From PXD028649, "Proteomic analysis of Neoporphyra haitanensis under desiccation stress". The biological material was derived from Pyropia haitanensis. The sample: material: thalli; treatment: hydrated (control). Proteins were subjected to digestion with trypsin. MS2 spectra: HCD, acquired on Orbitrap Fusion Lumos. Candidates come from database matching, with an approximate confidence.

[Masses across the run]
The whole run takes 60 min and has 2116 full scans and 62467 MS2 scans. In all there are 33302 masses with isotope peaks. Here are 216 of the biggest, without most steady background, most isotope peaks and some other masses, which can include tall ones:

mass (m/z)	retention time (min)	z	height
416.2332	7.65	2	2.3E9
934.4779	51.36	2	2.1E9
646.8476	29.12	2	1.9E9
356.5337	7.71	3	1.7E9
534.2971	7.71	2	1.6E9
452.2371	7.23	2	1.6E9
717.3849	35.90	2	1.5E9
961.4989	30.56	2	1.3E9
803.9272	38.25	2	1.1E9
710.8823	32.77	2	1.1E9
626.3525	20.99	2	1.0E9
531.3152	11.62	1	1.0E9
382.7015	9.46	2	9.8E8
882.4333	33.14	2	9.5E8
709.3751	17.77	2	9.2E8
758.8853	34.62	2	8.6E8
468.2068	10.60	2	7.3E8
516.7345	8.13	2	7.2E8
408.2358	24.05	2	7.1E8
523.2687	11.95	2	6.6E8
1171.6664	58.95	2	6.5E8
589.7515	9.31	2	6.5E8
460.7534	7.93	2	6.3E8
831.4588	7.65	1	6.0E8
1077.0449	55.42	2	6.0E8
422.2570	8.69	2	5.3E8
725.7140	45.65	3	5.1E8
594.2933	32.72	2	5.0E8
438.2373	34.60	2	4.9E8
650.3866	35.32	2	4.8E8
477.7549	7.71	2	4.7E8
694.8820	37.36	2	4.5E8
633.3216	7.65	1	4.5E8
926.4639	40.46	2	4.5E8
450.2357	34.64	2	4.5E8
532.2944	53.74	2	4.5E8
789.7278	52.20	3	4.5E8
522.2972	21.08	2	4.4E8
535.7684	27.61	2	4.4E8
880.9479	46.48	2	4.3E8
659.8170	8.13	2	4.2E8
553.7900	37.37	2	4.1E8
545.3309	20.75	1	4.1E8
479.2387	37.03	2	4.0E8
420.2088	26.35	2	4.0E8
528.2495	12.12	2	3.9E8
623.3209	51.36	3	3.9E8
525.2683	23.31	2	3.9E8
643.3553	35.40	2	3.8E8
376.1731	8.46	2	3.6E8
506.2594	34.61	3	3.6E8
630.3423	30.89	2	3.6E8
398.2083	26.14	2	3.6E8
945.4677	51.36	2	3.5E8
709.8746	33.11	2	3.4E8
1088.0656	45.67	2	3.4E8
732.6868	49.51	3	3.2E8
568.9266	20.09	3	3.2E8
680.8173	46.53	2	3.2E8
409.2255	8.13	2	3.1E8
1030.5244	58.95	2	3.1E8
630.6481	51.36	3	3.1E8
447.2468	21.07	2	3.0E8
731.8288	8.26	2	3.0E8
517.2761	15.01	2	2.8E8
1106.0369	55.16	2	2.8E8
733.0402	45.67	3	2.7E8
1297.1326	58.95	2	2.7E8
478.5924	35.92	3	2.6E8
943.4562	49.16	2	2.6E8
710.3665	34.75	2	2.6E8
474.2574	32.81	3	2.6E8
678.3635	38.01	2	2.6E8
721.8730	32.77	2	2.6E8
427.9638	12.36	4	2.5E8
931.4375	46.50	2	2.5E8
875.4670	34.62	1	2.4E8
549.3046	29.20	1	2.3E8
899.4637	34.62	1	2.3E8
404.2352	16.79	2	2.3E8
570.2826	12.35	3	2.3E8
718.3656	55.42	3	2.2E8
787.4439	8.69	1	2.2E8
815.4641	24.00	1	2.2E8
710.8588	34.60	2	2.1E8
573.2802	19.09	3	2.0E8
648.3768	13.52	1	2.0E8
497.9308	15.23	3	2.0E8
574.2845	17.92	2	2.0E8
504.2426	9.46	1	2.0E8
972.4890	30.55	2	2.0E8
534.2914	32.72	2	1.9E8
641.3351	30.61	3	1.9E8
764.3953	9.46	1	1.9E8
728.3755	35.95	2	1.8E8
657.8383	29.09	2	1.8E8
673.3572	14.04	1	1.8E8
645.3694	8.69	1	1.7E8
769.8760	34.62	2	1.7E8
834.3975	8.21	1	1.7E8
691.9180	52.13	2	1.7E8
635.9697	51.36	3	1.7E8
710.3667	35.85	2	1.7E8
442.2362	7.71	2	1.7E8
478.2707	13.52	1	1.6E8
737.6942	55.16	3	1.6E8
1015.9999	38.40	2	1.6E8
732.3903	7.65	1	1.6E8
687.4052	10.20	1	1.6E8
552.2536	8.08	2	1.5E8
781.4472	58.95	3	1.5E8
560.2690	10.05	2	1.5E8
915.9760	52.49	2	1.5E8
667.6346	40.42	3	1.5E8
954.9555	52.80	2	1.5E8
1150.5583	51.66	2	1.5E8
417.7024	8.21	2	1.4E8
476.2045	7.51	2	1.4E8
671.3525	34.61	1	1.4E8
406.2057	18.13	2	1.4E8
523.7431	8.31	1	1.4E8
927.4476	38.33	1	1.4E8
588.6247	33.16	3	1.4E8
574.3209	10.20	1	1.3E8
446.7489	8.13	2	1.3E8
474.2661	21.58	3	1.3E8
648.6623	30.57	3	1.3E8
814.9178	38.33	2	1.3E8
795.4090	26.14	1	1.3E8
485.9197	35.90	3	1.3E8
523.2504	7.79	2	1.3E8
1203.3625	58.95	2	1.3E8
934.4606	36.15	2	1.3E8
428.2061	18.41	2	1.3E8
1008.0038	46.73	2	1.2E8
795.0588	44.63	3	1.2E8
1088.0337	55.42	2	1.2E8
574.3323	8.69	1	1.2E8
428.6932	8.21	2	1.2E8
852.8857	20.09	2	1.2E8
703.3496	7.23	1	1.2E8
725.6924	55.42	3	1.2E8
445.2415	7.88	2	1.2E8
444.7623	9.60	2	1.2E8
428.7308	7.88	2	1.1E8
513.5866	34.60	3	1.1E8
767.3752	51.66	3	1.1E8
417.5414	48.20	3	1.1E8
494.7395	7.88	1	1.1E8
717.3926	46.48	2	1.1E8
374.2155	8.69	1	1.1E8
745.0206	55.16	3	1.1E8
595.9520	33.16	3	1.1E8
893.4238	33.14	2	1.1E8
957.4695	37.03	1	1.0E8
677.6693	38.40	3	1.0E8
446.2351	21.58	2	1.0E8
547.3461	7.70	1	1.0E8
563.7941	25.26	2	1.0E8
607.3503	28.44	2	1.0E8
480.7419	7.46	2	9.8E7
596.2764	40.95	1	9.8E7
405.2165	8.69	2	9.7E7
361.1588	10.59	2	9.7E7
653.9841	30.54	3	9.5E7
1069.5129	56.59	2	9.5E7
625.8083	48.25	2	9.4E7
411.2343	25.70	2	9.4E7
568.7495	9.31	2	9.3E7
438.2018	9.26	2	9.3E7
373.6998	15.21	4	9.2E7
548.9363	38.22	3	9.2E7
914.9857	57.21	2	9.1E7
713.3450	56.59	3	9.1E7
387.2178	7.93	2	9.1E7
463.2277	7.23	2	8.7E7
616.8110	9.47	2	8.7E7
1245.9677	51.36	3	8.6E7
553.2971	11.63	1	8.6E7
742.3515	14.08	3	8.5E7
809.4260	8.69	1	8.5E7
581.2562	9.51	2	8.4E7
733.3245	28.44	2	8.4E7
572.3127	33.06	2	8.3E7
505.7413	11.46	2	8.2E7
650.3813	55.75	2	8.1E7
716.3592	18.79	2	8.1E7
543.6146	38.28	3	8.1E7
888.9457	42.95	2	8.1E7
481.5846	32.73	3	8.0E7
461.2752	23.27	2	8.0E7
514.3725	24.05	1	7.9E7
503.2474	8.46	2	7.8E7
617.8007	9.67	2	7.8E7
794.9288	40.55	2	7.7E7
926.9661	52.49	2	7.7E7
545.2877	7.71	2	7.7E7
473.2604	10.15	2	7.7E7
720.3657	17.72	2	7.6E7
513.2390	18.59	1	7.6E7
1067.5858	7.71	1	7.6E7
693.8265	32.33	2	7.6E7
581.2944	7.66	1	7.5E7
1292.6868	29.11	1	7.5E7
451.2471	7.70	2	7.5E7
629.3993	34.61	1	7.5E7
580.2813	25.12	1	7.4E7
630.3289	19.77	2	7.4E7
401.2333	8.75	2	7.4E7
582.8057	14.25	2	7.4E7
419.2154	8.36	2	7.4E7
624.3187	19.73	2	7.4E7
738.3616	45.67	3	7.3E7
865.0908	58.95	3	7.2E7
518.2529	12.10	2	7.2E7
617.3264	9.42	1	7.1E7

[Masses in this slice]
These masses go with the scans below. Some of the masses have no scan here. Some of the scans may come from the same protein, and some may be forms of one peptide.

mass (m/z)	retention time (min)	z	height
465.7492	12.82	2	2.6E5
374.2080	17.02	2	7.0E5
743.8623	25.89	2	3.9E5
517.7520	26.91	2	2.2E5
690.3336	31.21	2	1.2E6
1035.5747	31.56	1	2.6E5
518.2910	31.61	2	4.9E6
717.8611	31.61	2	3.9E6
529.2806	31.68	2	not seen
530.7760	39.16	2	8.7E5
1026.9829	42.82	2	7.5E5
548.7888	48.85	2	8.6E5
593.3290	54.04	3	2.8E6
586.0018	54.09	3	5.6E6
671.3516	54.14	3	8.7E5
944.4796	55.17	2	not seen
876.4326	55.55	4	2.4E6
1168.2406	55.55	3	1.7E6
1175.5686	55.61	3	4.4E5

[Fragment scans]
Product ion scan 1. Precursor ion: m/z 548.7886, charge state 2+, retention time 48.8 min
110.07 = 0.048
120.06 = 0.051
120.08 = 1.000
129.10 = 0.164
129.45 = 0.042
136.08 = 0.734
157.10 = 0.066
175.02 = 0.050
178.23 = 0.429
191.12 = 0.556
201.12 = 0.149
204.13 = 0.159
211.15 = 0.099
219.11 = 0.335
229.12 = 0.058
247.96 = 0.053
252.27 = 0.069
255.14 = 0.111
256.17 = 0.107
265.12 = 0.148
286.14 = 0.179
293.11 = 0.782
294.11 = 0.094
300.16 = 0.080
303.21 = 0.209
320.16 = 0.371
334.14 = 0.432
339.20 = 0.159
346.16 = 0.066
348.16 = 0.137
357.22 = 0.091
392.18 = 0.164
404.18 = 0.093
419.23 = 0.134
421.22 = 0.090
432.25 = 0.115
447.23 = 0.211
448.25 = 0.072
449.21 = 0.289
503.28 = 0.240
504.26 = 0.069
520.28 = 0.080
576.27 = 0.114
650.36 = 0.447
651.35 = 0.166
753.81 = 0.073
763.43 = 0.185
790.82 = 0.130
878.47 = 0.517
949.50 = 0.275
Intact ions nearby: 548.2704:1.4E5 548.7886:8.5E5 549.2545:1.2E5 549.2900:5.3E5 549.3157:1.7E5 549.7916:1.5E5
Candidate: FADIFAEVGK
Match probability: 0.99
Could also be: none found
Protein: Uncharacterized protein (I4F81_010187, A0ACC3CBW6, Pyropia yezoensis)
Fragment matches:
  204.13 y2+
  303.21 y3+
  432.25 y4+
  503.28 y5+
  650.36 y6+
  763.43 y7+
  878.47 y8+
  949.50 y9+
  219.11 b2+
  334.14 b3+
  447.23 b4+
  129.10 y1-H2O+
  576.27 b5-H2O+
  191.12 a2+
  286.14 EVG internal
  348.16 FAE internal
  120.08 imm F

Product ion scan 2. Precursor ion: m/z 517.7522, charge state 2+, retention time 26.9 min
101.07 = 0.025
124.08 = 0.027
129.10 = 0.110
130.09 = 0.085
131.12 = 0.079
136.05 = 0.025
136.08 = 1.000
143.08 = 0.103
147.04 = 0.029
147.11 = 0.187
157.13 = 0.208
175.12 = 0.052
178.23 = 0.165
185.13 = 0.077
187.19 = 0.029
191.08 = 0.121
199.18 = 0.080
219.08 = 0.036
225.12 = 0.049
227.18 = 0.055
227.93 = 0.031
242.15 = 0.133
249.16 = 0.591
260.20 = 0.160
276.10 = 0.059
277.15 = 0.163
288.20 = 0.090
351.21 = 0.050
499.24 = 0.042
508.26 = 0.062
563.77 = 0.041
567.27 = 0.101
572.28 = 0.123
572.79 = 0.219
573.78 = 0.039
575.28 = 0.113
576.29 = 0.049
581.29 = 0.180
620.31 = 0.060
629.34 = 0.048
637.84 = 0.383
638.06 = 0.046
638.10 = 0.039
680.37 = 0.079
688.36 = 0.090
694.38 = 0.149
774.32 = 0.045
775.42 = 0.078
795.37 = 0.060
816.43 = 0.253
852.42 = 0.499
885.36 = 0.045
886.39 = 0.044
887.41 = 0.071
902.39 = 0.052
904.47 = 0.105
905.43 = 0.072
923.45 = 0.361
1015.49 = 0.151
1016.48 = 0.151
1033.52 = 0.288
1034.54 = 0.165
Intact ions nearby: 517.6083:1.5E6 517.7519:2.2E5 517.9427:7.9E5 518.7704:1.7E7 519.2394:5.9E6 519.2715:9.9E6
Candidate: SMGALGDDLR
Match probability: 0.90
Could also be: none found
Protein: Uncharacterized protein (I4F81_008499, A0ACC3C7X7, Pyropia yezoensis)
Fragment matches:
  175.12 y1+
  288.20 y2+
  575.28 y5+
  688.36 y6+
  816.43 y8+
  219.08 b2+
  276.10 b3+
  191.08 a2+

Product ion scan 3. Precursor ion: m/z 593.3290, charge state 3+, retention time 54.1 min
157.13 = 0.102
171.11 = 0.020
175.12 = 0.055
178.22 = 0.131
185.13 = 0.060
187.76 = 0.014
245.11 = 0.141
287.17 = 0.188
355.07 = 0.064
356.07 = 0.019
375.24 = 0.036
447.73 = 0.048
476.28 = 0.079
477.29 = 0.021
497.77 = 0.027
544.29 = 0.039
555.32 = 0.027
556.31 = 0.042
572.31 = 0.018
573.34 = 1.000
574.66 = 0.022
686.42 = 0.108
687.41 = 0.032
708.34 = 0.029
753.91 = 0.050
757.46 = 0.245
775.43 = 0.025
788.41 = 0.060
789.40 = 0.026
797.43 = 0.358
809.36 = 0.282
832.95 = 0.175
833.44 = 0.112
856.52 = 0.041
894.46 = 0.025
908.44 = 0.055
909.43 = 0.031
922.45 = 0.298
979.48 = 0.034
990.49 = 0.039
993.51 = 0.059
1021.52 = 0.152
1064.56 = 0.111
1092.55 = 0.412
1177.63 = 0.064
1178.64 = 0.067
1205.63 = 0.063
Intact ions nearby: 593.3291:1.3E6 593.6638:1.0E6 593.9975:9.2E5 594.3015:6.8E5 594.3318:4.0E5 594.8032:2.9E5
Candidate: LASGELTDIVAIPTSIR + a sodium ion in place of a proton (+21.982 Da) (site open)
Match probability: 0.90
Could also be: none found
Protein: Uncharacterized protein (I4F81_008456, A0ACC3C727, Pyropia yezoensis)
Fragment matches:
  175.12 y1+
  375.24 y3+
  476.28 y4+
  573.34 y5+
  287.17 y5++
  686.42 y6+
  757.46 y7+
  856.52 y8+
  753.91 y14++
  797.43 y15++
  832.95 y16++
  185.13 b2+
  809.36 b8+
  922.45 b9+
  1021.52 b10+
  1092.55 b11+
  1205.63 b12+
  555.32 y5-H2O+
  556.31 y5-NH3+
  157.13 a2+
  1064.56 a11+
  171.11 VA internal

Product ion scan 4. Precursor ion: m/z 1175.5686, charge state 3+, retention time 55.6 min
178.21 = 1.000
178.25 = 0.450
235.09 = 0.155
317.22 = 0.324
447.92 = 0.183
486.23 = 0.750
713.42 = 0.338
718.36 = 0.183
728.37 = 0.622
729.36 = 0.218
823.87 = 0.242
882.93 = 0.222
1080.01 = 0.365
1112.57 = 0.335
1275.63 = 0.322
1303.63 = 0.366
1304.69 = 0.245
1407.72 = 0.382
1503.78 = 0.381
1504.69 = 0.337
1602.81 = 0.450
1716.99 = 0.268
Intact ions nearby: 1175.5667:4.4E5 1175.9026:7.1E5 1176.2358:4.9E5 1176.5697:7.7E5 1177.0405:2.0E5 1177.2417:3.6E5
Candidate: VRDDGGKPYVTDNDNYIVDLYFTEPIADAVK plus a sodium ion in place of a proton (+21.982 Da), site not determined
Match probability: 0.40
Could also be: none found
Protein: Uncharacterized protein (I4F81_008456, A0ACC3C727, Pyropia yezoensis), if the peptide is right
Fragment matches:
  317.22 y3+
  713.42 y7+
  1112.57 y10+
  1275.63 y11+
  1602.81 y14+
  486.23 b4+
  728.37 b7+
  1303.63 b12+
  823.87 b15++

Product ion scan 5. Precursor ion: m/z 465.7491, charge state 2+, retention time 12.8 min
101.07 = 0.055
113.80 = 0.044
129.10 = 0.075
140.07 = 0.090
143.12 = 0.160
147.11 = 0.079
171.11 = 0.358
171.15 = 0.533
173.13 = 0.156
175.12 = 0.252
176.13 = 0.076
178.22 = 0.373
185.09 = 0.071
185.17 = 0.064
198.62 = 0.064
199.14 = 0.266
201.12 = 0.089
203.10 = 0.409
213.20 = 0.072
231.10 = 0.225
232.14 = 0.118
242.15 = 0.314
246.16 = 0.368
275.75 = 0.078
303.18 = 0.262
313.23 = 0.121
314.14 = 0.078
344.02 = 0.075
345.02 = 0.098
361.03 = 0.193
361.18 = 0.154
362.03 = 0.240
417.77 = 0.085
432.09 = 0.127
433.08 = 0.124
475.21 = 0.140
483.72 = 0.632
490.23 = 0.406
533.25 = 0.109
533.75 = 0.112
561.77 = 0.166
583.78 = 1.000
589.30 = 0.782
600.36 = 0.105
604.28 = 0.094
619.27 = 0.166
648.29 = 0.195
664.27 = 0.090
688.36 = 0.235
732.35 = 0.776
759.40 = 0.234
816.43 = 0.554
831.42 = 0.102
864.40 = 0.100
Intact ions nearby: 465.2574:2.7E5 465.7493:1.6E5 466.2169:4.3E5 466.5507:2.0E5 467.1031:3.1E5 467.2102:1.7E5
Candidate: VVLEEDAR
Match probability: 0.99
Could also be: none found
Protein: Uncharacterized protein (I4F81_009159, A0ACC3C8M5, Pyropia yezoensis)
Fragment matches:
  175.12 y1+
  246.16 y2+
  361.18 y3+
  490.23 y4+
  619.27 y5+
  732.35 y6+
  831.42 y7+
  199.14 b2+
  171.15 a2+

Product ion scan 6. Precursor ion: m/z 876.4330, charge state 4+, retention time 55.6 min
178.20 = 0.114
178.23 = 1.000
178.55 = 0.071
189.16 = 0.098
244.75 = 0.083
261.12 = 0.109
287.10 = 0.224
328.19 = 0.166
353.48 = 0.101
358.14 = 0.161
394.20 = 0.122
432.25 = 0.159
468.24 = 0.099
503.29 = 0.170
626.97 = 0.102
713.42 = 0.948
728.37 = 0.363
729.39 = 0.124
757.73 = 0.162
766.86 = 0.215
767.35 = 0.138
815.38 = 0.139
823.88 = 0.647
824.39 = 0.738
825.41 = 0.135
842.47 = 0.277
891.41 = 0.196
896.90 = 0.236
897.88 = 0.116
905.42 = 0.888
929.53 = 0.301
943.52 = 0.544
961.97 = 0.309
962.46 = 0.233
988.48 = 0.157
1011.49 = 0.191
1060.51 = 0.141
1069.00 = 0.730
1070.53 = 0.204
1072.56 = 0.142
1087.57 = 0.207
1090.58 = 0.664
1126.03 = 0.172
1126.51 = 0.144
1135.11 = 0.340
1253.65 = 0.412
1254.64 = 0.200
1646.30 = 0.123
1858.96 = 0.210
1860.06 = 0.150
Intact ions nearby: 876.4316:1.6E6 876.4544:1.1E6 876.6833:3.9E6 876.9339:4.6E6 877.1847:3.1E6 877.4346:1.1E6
Candidate: VRDDGGKPYVTDNDNYIVDLYFTEPIADAVK
Match probability: 0.99
Could also be: none found
Protein: Uncharacterized protein (I4F81_008456, A0ACC3C727, Pyropia yezoensis)
Fragment matches:
  432.25 y4+
  503.29 y5+
  713.42 y7+
  842.47 y8+
  943.52 y9+
  1090.58 y10+
  1253.65 y11+
  728.37 b7+
  825.41 b8+
  988.48 b9+
  1087.57 b10+
  766.86 b14++
  823.88 b15++
  905.42 b16++
  961.97 b17++
  1011.49 b18++
  1069.00 b19++
  1072.56 y10-H2O+
  1070.53 b10-NH3+
  815.38 b15-NH3++
  896.90 b16-NH3++
  1060.51 b19-NH3++
  261.12 PY internal
  328.19 IVD internal
  824.39 b15++ isotope

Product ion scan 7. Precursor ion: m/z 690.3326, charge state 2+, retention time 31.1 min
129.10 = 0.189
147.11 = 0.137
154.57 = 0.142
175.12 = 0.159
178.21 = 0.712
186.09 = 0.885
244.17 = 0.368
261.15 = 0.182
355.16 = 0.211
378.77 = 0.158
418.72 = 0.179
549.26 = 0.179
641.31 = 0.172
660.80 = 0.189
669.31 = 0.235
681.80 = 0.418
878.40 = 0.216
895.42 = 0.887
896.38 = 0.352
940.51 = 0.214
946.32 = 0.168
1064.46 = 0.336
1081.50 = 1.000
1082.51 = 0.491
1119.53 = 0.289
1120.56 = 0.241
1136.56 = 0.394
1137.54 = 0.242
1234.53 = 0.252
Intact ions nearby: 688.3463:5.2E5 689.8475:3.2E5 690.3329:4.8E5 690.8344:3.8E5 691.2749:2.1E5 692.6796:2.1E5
Candidate: ANIWGVEPTENK, carrying a sodium ion in place of a proton (+21.982 Da) at an undetermined site
Match probability: 0.40
Could also be: none found
Protein: Uncharacterized protein (I4F81_009064, A0ACC3C9J8, Pyropia yezoensis), if the peptide is right
Fragment matches:
  147.11 y1+
  261.15 y2+
  895.42 y8+
  1081.50 y9+
  186.09 b2+
  1119.53 b10+
  129.10 y1-H2O+
  878.40 y8-NH3+
  1064.46 y9-NH3+

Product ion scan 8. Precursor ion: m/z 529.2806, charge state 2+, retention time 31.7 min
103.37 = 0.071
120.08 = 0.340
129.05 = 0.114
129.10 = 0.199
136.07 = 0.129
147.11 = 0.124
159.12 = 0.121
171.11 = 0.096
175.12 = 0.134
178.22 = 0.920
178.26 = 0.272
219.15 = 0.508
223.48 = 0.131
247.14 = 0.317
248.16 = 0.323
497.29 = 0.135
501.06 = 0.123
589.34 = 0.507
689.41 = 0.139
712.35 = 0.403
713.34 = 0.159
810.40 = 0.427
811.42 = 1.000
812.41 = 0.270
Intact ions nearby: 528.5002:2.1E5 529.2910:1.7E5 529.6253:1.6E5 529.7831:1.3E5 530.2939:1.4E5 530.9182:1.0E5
Candidate: FVVIVDDTK with a sodium ion in place of a proton (+21.982 Da); the site is not settled
Match probability: 0.90
Could also be: none found
Protein: Uncharacterized protein (I4F81_008456, A0ACC3C727, Pyropia yezoensis)
Fragment matches:
  147.11 y1+
  248.16 y2+
  712.35 y6+
  811.42 y7+
  247.14 b2+
  810.40 b7+
  129.10 y1-H2O+
  219.15 a2+
  120.08 imm F

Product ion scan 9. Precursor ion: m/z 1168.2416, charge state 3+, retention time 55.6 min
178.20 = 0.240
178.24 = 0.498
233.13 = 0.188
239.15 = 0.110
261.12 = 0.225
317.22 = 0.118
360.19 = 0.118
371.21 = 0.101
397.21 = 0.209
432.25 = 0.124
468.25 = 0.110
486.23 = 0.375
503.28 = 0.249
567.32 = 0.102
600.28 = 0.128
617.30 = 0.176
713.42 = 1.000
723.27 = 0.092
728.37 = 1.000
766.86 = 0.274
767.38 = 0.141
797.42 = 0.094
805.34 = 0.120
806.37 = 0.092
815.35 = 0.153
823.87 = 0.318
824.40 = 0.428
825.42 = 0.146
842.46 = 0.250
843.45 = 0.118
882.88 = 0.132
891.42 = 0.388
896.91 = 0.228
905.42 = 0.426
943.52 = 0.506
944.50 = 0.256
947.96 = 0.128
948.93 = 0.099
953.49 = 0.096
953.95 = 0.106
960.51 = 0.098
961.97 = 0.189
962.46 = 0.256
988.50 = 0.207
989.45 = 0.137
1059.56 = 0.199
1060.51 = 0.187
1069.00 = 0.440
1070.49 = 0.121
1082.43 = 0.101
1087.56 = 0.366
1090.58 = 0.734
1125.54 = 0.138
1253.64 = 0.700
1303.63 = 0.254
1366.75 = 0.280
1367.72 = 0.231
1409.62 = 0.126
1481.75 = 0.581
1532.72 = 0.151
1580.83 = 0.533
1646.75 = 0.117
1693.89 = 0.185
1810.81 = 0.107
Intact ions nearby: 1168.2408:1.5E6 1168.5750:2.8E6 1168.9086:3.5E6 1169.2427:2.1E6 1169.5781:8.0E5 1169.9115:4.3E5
The same neutral mass as scan 6, in a different charge state and at about the same time. Recurring here: that scan's b19++, y4+, y5+, y7+, y8+, y9+, y10+ and y11+.
Candidate: VRDDGGKPYVTDNDNYIVDLYFTEPIADAVK
Match probability: 0.99
Could also be: none found
Protein: Uncharacterized protein (I4F81_008456, A0ACC3C727, Pyropia yezoensis)
Fragment matches:
  317.22 y3+
  432.25 y4+
  503.28 y5+
  713.42 y7+
  842.46 y8+
  943.52 y9+
  1090.58 y10+
  1253.64 y11+
  1366.75 y12+
  1481.75 y13+
  1580.83 y14+
  1693.89 y15+
  371.21 b3+
  486.23 b4+
  600.28 b6+
  728.37 b7+
  825.42 b8+
  988.50 b9+
  1087.56 b10+
  1303.63 b12+
  1532.72 b14+
  766.86 b14++
  1646.75 b15+
  823.87 b15++
  905.42 b16++
  961.97 b17++
  1069.00 b19++
  1125.54 b20++
  239.15 b2-NH3+
  815.35 b15-NH3++
  896.91 b16-NH3++
  1059.56 a10+
  233.13 PY-CO internal
  261.12 PY internal
  397.21 PIAD internal
  468.25 PIADA internal
  567.32 PIADAV internal

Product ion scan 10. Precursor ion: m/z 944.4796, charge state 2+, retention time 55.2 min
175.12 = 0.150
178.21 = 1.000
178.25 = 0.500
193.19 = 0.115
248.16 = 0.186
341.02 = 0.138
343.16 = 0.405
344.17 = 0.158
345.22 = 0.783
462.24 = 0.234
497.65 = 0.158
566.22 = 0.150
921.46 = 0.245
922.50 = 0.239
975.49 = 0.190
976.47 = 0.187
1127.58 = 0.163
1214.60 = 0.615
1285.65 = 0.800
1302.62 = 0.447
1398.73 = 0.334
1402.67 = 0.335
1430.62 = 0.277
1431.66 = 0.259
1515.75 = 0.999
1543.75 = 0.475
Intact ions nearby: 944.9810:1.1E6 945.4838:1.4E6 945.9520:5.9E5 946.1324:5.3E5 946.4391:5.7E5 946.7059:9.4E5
Candidate: LNDFLASASFVDGALPTK with a sodium ion in place of a proton (+21.982 Da) (unlocalised)
Match probability: 0.40
Could also be: none found
Protein: Uncharacterized protein (I4F81_004105, A0ACC3BV07, Pyropia yezoensis), if the peptide is right
Fragment matches:
  248.16 y2+
  345.22 y3+
  1127.58 y11+
  1214.60 y12+
  1285.65 y13+
  1398.73 y14+
  343.16 b3+
  1302.62 b12+
  1543.75 b15+
  1515.75 a15+

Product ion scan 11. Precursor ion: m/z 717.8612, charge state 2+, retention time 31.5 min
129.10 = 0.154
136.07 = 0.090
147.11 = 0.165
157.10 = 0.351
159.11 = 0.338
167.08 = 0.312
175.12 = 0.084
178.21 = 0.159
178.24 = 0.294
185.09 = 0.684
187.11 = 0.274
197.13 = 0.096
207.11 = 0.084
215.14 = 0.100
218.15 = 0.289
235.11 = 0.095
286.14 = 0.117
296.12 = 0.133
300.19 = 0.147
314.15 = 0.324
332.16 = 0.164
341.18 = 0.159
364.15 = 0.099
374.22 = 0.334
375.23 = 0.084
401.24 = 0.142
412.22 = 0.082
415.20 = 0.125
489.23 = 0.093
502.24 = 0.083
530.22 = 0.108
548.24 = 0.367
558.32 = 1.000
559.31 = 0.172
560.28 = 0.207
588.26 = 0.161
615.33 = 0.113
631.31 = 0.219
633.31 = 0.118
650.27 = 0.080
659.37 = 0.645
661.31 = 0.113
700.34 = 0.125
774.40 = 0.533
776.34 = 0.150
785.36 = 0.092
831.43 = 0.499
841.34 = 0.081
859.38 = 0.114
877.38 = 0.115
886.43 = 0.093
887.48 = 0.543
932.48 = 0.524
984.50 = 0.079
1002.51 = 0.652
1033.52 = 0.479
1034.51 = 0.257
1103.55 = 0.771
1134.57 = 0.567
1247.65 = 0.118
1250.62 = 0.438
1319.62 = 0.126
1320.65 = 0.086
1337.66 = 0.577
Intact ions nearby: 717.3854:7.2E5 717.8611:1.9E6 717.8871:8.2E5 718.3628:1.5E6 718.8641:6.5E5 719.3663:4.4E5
Candidate: unknown

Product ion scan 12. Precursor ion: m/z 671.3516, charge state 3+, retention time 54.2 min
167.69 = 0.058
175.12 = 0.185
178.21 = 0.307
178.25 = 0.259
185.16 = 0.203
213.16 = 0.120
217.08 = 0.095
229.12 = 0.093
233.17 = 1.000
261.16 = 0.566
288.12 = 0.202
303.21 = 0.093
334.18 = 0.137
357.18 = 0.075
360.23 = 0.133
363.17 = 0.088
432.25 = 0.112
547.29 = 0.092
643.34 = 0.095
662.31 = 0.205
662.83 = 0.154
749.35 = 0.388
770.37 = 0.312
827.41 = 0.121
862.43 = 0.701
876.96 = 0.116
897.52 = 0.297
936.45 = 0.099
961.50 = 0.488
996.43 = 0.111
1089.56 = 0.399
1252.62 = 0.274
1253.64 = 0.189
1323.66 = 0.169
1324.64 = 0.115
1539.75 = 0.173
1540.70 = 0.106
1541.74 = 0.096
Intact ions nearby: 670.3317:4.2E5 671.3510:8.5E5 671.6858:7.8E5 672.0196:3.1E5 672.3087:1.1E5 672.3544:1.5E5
Candidate: FIVISEAYQVLSDDEKR
Match probability: 0.99
Could also be: none found
Protein: Uncharacterized protein (I4F81_009159, A0ACC3C8M5, Pyropia yezoensis)
Fragment matches:
  175.12 y1+
  303.21 y2+
  547.29 y4+
  662.31 y5+
  749.35 y6+
  862.43 y7+
  961.50 y8+
  1089.56 y9+
  1252.62 y10+
  1323.66 y11+
  1539.75 y13+
  770.37 y13++
  261.16 b2+
  360.23 b3+
  233.17 a2+
  185.16 IV-CO internal
  213.16 IV internal
  217.08 SE internal
  288.12 SEA internal

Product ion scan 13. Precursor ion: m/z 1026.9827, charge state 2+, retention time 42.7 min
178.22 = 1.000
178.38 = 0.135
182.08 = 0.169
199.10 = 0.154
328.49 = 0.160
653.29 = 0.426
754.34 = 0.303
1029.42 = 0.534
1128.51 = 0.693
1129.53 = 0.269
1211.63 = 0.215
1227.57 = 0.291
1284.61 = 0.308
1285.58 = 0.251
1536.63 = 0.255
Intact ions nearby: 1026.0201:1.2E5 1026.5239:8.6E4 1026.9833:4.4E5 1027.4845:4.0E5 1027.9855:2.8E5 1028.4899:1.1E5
Candidate: SVDDHVTSGMVVGLGTGSTAY
Match probability: 0.90
Could also be: none found
Protein: Uncharacterized protein (I4F81_008456, A0ACC3C727, Pyropia yezoensis)
Fragment matches:
  182.08 y1+
  653.29 b6+
  754.34 b7+
  1029.42 b10+
  1128.51 b11+
  1227.57 b12+
  1284.61 b13+

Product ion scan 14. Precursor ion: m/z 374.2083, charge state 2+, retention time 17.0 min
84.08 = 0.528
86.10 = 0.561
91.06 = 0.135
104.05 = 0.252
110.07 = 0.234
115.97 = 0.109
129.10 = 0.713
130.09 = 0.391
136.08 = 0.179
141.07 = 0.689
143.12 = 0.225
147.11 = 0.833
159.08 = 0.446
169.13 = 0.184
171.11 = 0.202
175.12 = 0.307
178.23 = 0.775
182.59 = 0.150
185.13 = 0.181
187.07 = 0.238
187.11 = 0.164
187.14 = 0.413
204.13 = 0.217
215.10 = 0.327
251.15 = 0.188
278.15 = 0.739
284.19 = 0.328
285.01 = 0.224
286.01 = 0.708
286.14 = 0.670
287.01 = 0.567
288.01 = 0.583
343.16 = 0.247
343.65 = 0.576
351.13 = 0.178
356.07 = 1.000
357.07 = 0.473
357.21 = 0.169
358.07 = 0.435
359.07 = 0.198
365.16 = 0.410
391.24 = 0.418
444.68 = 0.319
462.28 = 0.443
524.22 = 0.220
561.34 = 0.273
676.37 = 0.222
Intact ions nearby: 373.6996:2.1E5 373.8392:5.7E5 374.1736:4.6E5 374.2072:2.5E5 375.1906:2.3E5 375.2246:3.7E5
Candidate: ADVALMK
Match probability: 0.95
Could also be: none found
Protein: Uncharacterized protein (I4F81_004105, A0ACC3BV07, Pyropia yezoensis)
Fragment matches:
  147.11 y1+
  278.15 y2+
  391.24 y3+
  462.28 y4+
  561.34 y5+
  676.37 y6+
  187.07 b2+
  286.14 b3+
  129.10 y1-H2O+
  130.09 y1-NH3+
  159.08 a2+
  84.08 imm K-NH3
  86.10 imm L/I
  104.05 imm M

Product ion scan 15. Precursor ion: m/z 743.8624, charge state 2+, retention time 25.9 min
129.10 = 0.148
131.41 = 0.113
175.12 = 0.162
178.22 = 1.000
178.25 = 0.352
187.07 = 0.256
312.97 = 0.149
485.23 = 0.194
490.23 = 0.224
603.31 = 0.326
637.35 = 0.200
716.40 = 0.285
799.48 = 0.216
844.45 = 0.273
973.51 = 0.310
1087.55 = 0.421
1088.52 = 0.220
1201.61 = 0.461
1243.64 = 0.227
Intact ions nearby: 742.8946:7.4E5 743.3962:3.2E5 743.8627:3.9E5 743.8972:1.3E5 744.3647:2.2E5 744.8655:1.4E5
Candidate: DAVNNEQLLDAER
Match probability: 0.99
Could also be: none found
Protein: Uncharacterized protein (I4F81_009159, A0ACC3C8M5, Pyropia yezoensis)
Fragment matches:
  175.12 y1+
  490.23 y4+
  603.31 y5+
  716.40 y6+
  844.45 y7+
  973.51 y8+
  1087.55 y9+
  187.07 b2+

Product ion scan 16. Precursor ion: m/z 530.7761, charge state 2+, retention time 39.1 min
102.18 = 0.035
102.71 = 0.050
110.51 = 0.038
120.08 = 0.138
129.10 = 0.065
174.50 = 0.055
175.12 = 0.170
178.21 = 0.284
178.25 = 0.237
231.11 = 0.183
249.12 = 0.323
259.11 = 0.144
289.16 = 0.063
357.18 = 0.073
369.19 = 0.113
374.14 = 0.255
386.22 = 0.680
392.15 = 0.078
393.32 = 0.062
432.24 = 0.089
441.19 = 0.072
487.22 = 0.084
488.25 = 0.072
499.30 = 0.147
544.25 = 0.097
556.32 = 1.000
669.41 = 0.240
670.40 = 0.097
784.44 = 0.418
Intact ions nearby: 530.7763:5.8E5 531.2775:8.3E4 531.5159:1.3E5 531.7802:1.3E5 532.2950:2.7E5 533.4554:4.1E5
Candidate: EFDLGLPNR
Match probability: 0.99
Could also be: none found
Protein: Uncharacterized protein (I4F81_010187, A0ACC3CBW6, Pyropia yezoensis)
Fragment matches:
  175.12 y1+
  289.16 y2+
  386.22 y3+
  499.30 y4+
  556.32 y5+
  669.41 y6+
  784.44 y7+
  392.15 b3+
  369.19 y3-NH3+
  259.11 b2-H2O+
  374.14 b3-H2O+
  487.22 b4-H2O+
  249.12 a2+
  120.08 imm F

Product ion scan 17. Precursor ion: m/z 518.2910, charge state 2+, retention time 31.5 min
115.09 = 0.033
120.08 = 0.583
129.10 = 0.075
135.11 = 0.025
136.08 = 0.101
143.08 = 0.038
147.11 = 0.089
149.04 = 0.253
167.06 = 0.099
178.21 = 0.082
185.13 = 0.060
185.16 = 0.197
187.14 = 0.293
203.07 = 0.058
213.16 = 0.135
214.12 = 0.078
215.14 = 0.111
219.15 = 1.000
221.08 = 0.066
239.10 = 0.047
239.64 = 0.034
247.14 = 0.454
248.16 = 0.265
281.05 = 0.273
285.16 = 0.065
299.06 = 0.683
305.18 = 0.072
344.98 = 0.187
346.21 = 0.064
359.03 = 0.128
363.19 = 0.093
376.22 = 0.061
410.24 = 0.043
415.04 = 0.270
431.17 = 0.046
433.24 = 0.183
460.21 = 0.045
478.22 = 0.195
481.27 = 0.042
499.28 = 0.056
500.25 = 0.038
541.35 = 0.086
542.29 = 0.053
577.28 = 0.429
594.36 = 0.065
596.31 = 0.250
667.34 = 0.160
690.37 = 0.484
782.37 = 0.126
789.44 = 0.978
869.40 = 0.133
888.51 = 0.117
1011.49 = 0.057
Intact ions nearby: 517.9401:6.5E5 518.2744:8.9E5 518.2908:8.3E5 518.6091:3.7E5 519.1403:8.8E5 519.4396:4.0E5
Compared with scan 8, the neutral mass is about 21.98 Da lighter. The peaks in common include scan 8's b2+, y1+ and y2+. Shifted by that mass: that scan's y6+ to 690.37, y7+ to 789.44.
Candidate: FVVIVDDTK
Match probability: 0.99
Could also be: none found
Protein: Uncharacterized protein (I4F81_008456, A0ACC3C727, Pyropia yezoensis)
Fragment matches:
  147.11 y1+
  248.16 y2+
  363.19 y3+
  478.22 y4+
  577.28 y5+
  690.37 y6+
  789.44 y7+
  888.51 y8+
  247.14 b2+
  346.21 b3+
  129.10 y1-H2O+
  460.21 y4-H2O+
  219.15 a2+
  185.16 VI-CO internal
  213.16 VI internal
  120.08 imm F
Likely co-fragmented peptide: TLIAAAAASDAYGAGTK (3+, m/z 517.94): b2+ 215.14, y3+ 305.18, y4+ 376.22, y5+ 433.24, y6+ 596.31, y7+ 667.34, y8+ 782.37, y9+ 869.40

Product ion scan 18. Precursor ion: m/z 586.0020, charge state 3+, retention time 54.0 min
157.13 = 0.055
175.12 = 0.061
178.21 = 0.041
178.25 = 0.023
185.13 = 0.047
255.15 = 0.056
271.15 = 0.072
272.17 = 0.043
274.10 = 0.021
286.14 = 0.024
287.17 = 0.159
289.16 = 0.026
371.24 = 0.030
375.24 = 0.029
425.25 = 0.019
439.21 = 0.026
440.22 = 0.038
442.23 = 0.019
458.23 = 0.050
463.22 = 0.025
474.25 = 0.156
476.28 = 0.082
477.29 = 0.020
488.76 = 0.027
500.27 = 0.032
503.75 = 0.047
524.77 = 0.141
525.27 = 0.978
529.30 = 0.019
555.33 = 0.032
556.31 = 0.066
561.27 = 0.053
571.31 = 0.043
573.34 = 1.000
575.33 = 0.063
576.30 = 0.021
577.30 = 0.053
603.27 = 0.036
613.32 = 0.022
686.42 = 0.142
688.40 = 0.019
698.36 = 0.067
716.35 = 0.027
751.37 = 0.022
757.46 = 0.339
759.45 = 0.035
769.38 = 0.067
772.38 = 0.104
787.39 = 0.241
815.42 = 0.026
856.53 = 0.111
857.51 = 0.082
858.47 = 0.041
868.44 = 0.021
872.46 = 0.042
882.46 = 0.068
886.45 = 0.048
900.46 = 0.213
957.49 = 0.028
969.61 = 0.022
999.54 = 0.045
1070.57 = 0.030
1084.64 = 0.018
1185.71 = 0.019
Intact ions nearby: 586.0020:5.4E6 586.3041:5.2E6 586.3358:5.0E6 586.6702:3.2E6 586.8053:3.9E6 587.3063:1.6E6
Compared with scan 3, the neutral mass is about 21.98 Da lighter. Shared peaks include that scan's y1+, y3+, y4+, y5+, y5++, y6+, y7+ and y8+. Moved by the same mass: that scan's b8+ to 787.39, b9+ to 900.46, b10+ to 999.54, b11+ to 1070.57.
Candidate: LASGELTDIVAIPTSIR
Match probability: 0.99
Could also be: none found
Protein: Uncharacterized protein (I4F81_008456, A0ACC3C727, Pyropia yezoensis)
Fragment matches:
  175.12 y1+
  375.24 y3+
  476.28 y4+
  573.34 y5+
  287.17 y5++
  686.42 y6+
  757.46 y7+
  856.53 y8+
  969.61 y9+
  1084.64 y10+
  185.13 b2+
  458.23 b5+
  571.31 b6+
  787.39 b8+
  900.46 b9+
  999.54 b10+
  1070.57 b11+
  555.33 y5-H2O+
  556.31 y5-NH3+
  440.22 b5-H2O+
  769.38 b8-H2O+
  882.46 b9-H2O+
  157.13 a2+
  274.10 SGE internal
  286.14 PTS internal

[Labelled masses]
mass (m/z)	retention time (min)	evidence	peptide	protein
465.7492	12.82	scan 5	VVLEEDAR	Uncharacterized protein (A0ACC3C8M5)
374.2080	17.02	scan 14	ADVALMK	Uncharacterized protein (A0ACC3BV07)
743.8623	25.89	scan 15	DAVNNEQLLDAER	Uncharacterized protein (A0ACC3C8M5)
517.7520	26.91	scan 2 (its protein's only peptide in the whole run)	SMGALGDDLR	Uncharacterized protein (A0ACC3C7X7) (rests on one peptide)
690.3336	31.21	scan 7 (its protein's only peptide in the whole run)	ANIWGVEPTENK + a sodium ion in place of a proton (+21.982 Da) (site open) (only a guess)	Uncharacterized protein (A0ACC3C9J8), if the peptide is right (rests on one peptide)
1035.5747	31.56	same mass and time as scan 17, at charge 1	FVVIVDDTK	Uncharacterized protein (A0ACC3C727)
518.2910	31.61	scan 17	FVVIVDDTK	Uncharacterized protein (A0ACC3C727)
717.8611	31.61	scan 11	unlabelled	-
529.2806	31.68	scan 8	FVVIVDDTK + a sodium ion in place of a proton (+21.982 Da) (site open)	Uncharacterized protein (A0ACC3C727)
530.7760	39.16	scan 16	EFDLGLPNR	Uncharacterized protein (A0ACC3CBW6)
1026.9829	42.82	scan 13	SVDDHVTSGMVVGLGTGSTAY	Uncharacterized protein (A0ACC3C727)
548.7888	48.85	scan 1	FADIFAEVGK	Uncharacterized protein (A0ACC3CBW6)
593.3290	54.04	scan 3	LASGELTDIVAIPTSIR + a sodium ion in place of a proton (+21.982 Da) (site open)	Uncharacterized protein (A0ACC3C727)
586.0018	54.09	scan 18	LASGELTDIVAIPTSIR	Uncharacterized protein (A0ACC3C727)
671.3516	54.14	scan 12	FIVISEAYQVLSDDEKR	Uncharacterized protein (A0ACC3C8M5)
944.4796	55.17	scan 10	LNDFLASASFVDGALPTK, carrying a sodium ion in place of a proton (+21.982 Da) at an undetermined site (only a guess)	Uncharacterized protein (A0ACC3BV07), if the peptide is right
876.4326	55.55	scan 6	VRDDGGKPYVTDNDNYIVDLYFTEPIADAVK	Uncharacterized protein (A0ACC3C727)
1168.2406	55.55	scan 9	VRDDGGKPYVTDNDNYIVDLYFTEPIADAVK	Uncharacterized protein (A0ACC3C727)
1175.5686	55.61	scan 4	VRDDGGKPYVTDNDNYIVDLYFTEPIADAVK with a sodium ion in place of a proton (+21.982 Da); the site is not settled (only a guess)	Uncharacterized protein (A0ACC3C727), if the peptide is right

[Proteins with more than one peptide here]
- Scans 1 and 16: 2 peptides of Uncharacterized protein (I4F81_010187, A0ACC3CBW6, Pyropia yezoensis). These scans cover residues 115-123 and 299-308 of its 413 residues.
- Scans 3, 6, 8, 9, 13, 17 and 18: 4 peptides of Uncharacterized protein (I4F81_008456, A0ACC3C727, Pyropia yezoensis). These scans cover residues 15-35, 45-61, 119-127 and 167-197 of its 600 residues. Scan 4 may belong here too.
- Scans 5, 12 and 15: 3 peptides of Uncharacterized protein (I4F81_009159, A0ACC3C8M5, Pyropia yezoensis). These scans cover residues 245-252, 324-340 and 349-361 of its 628 residues.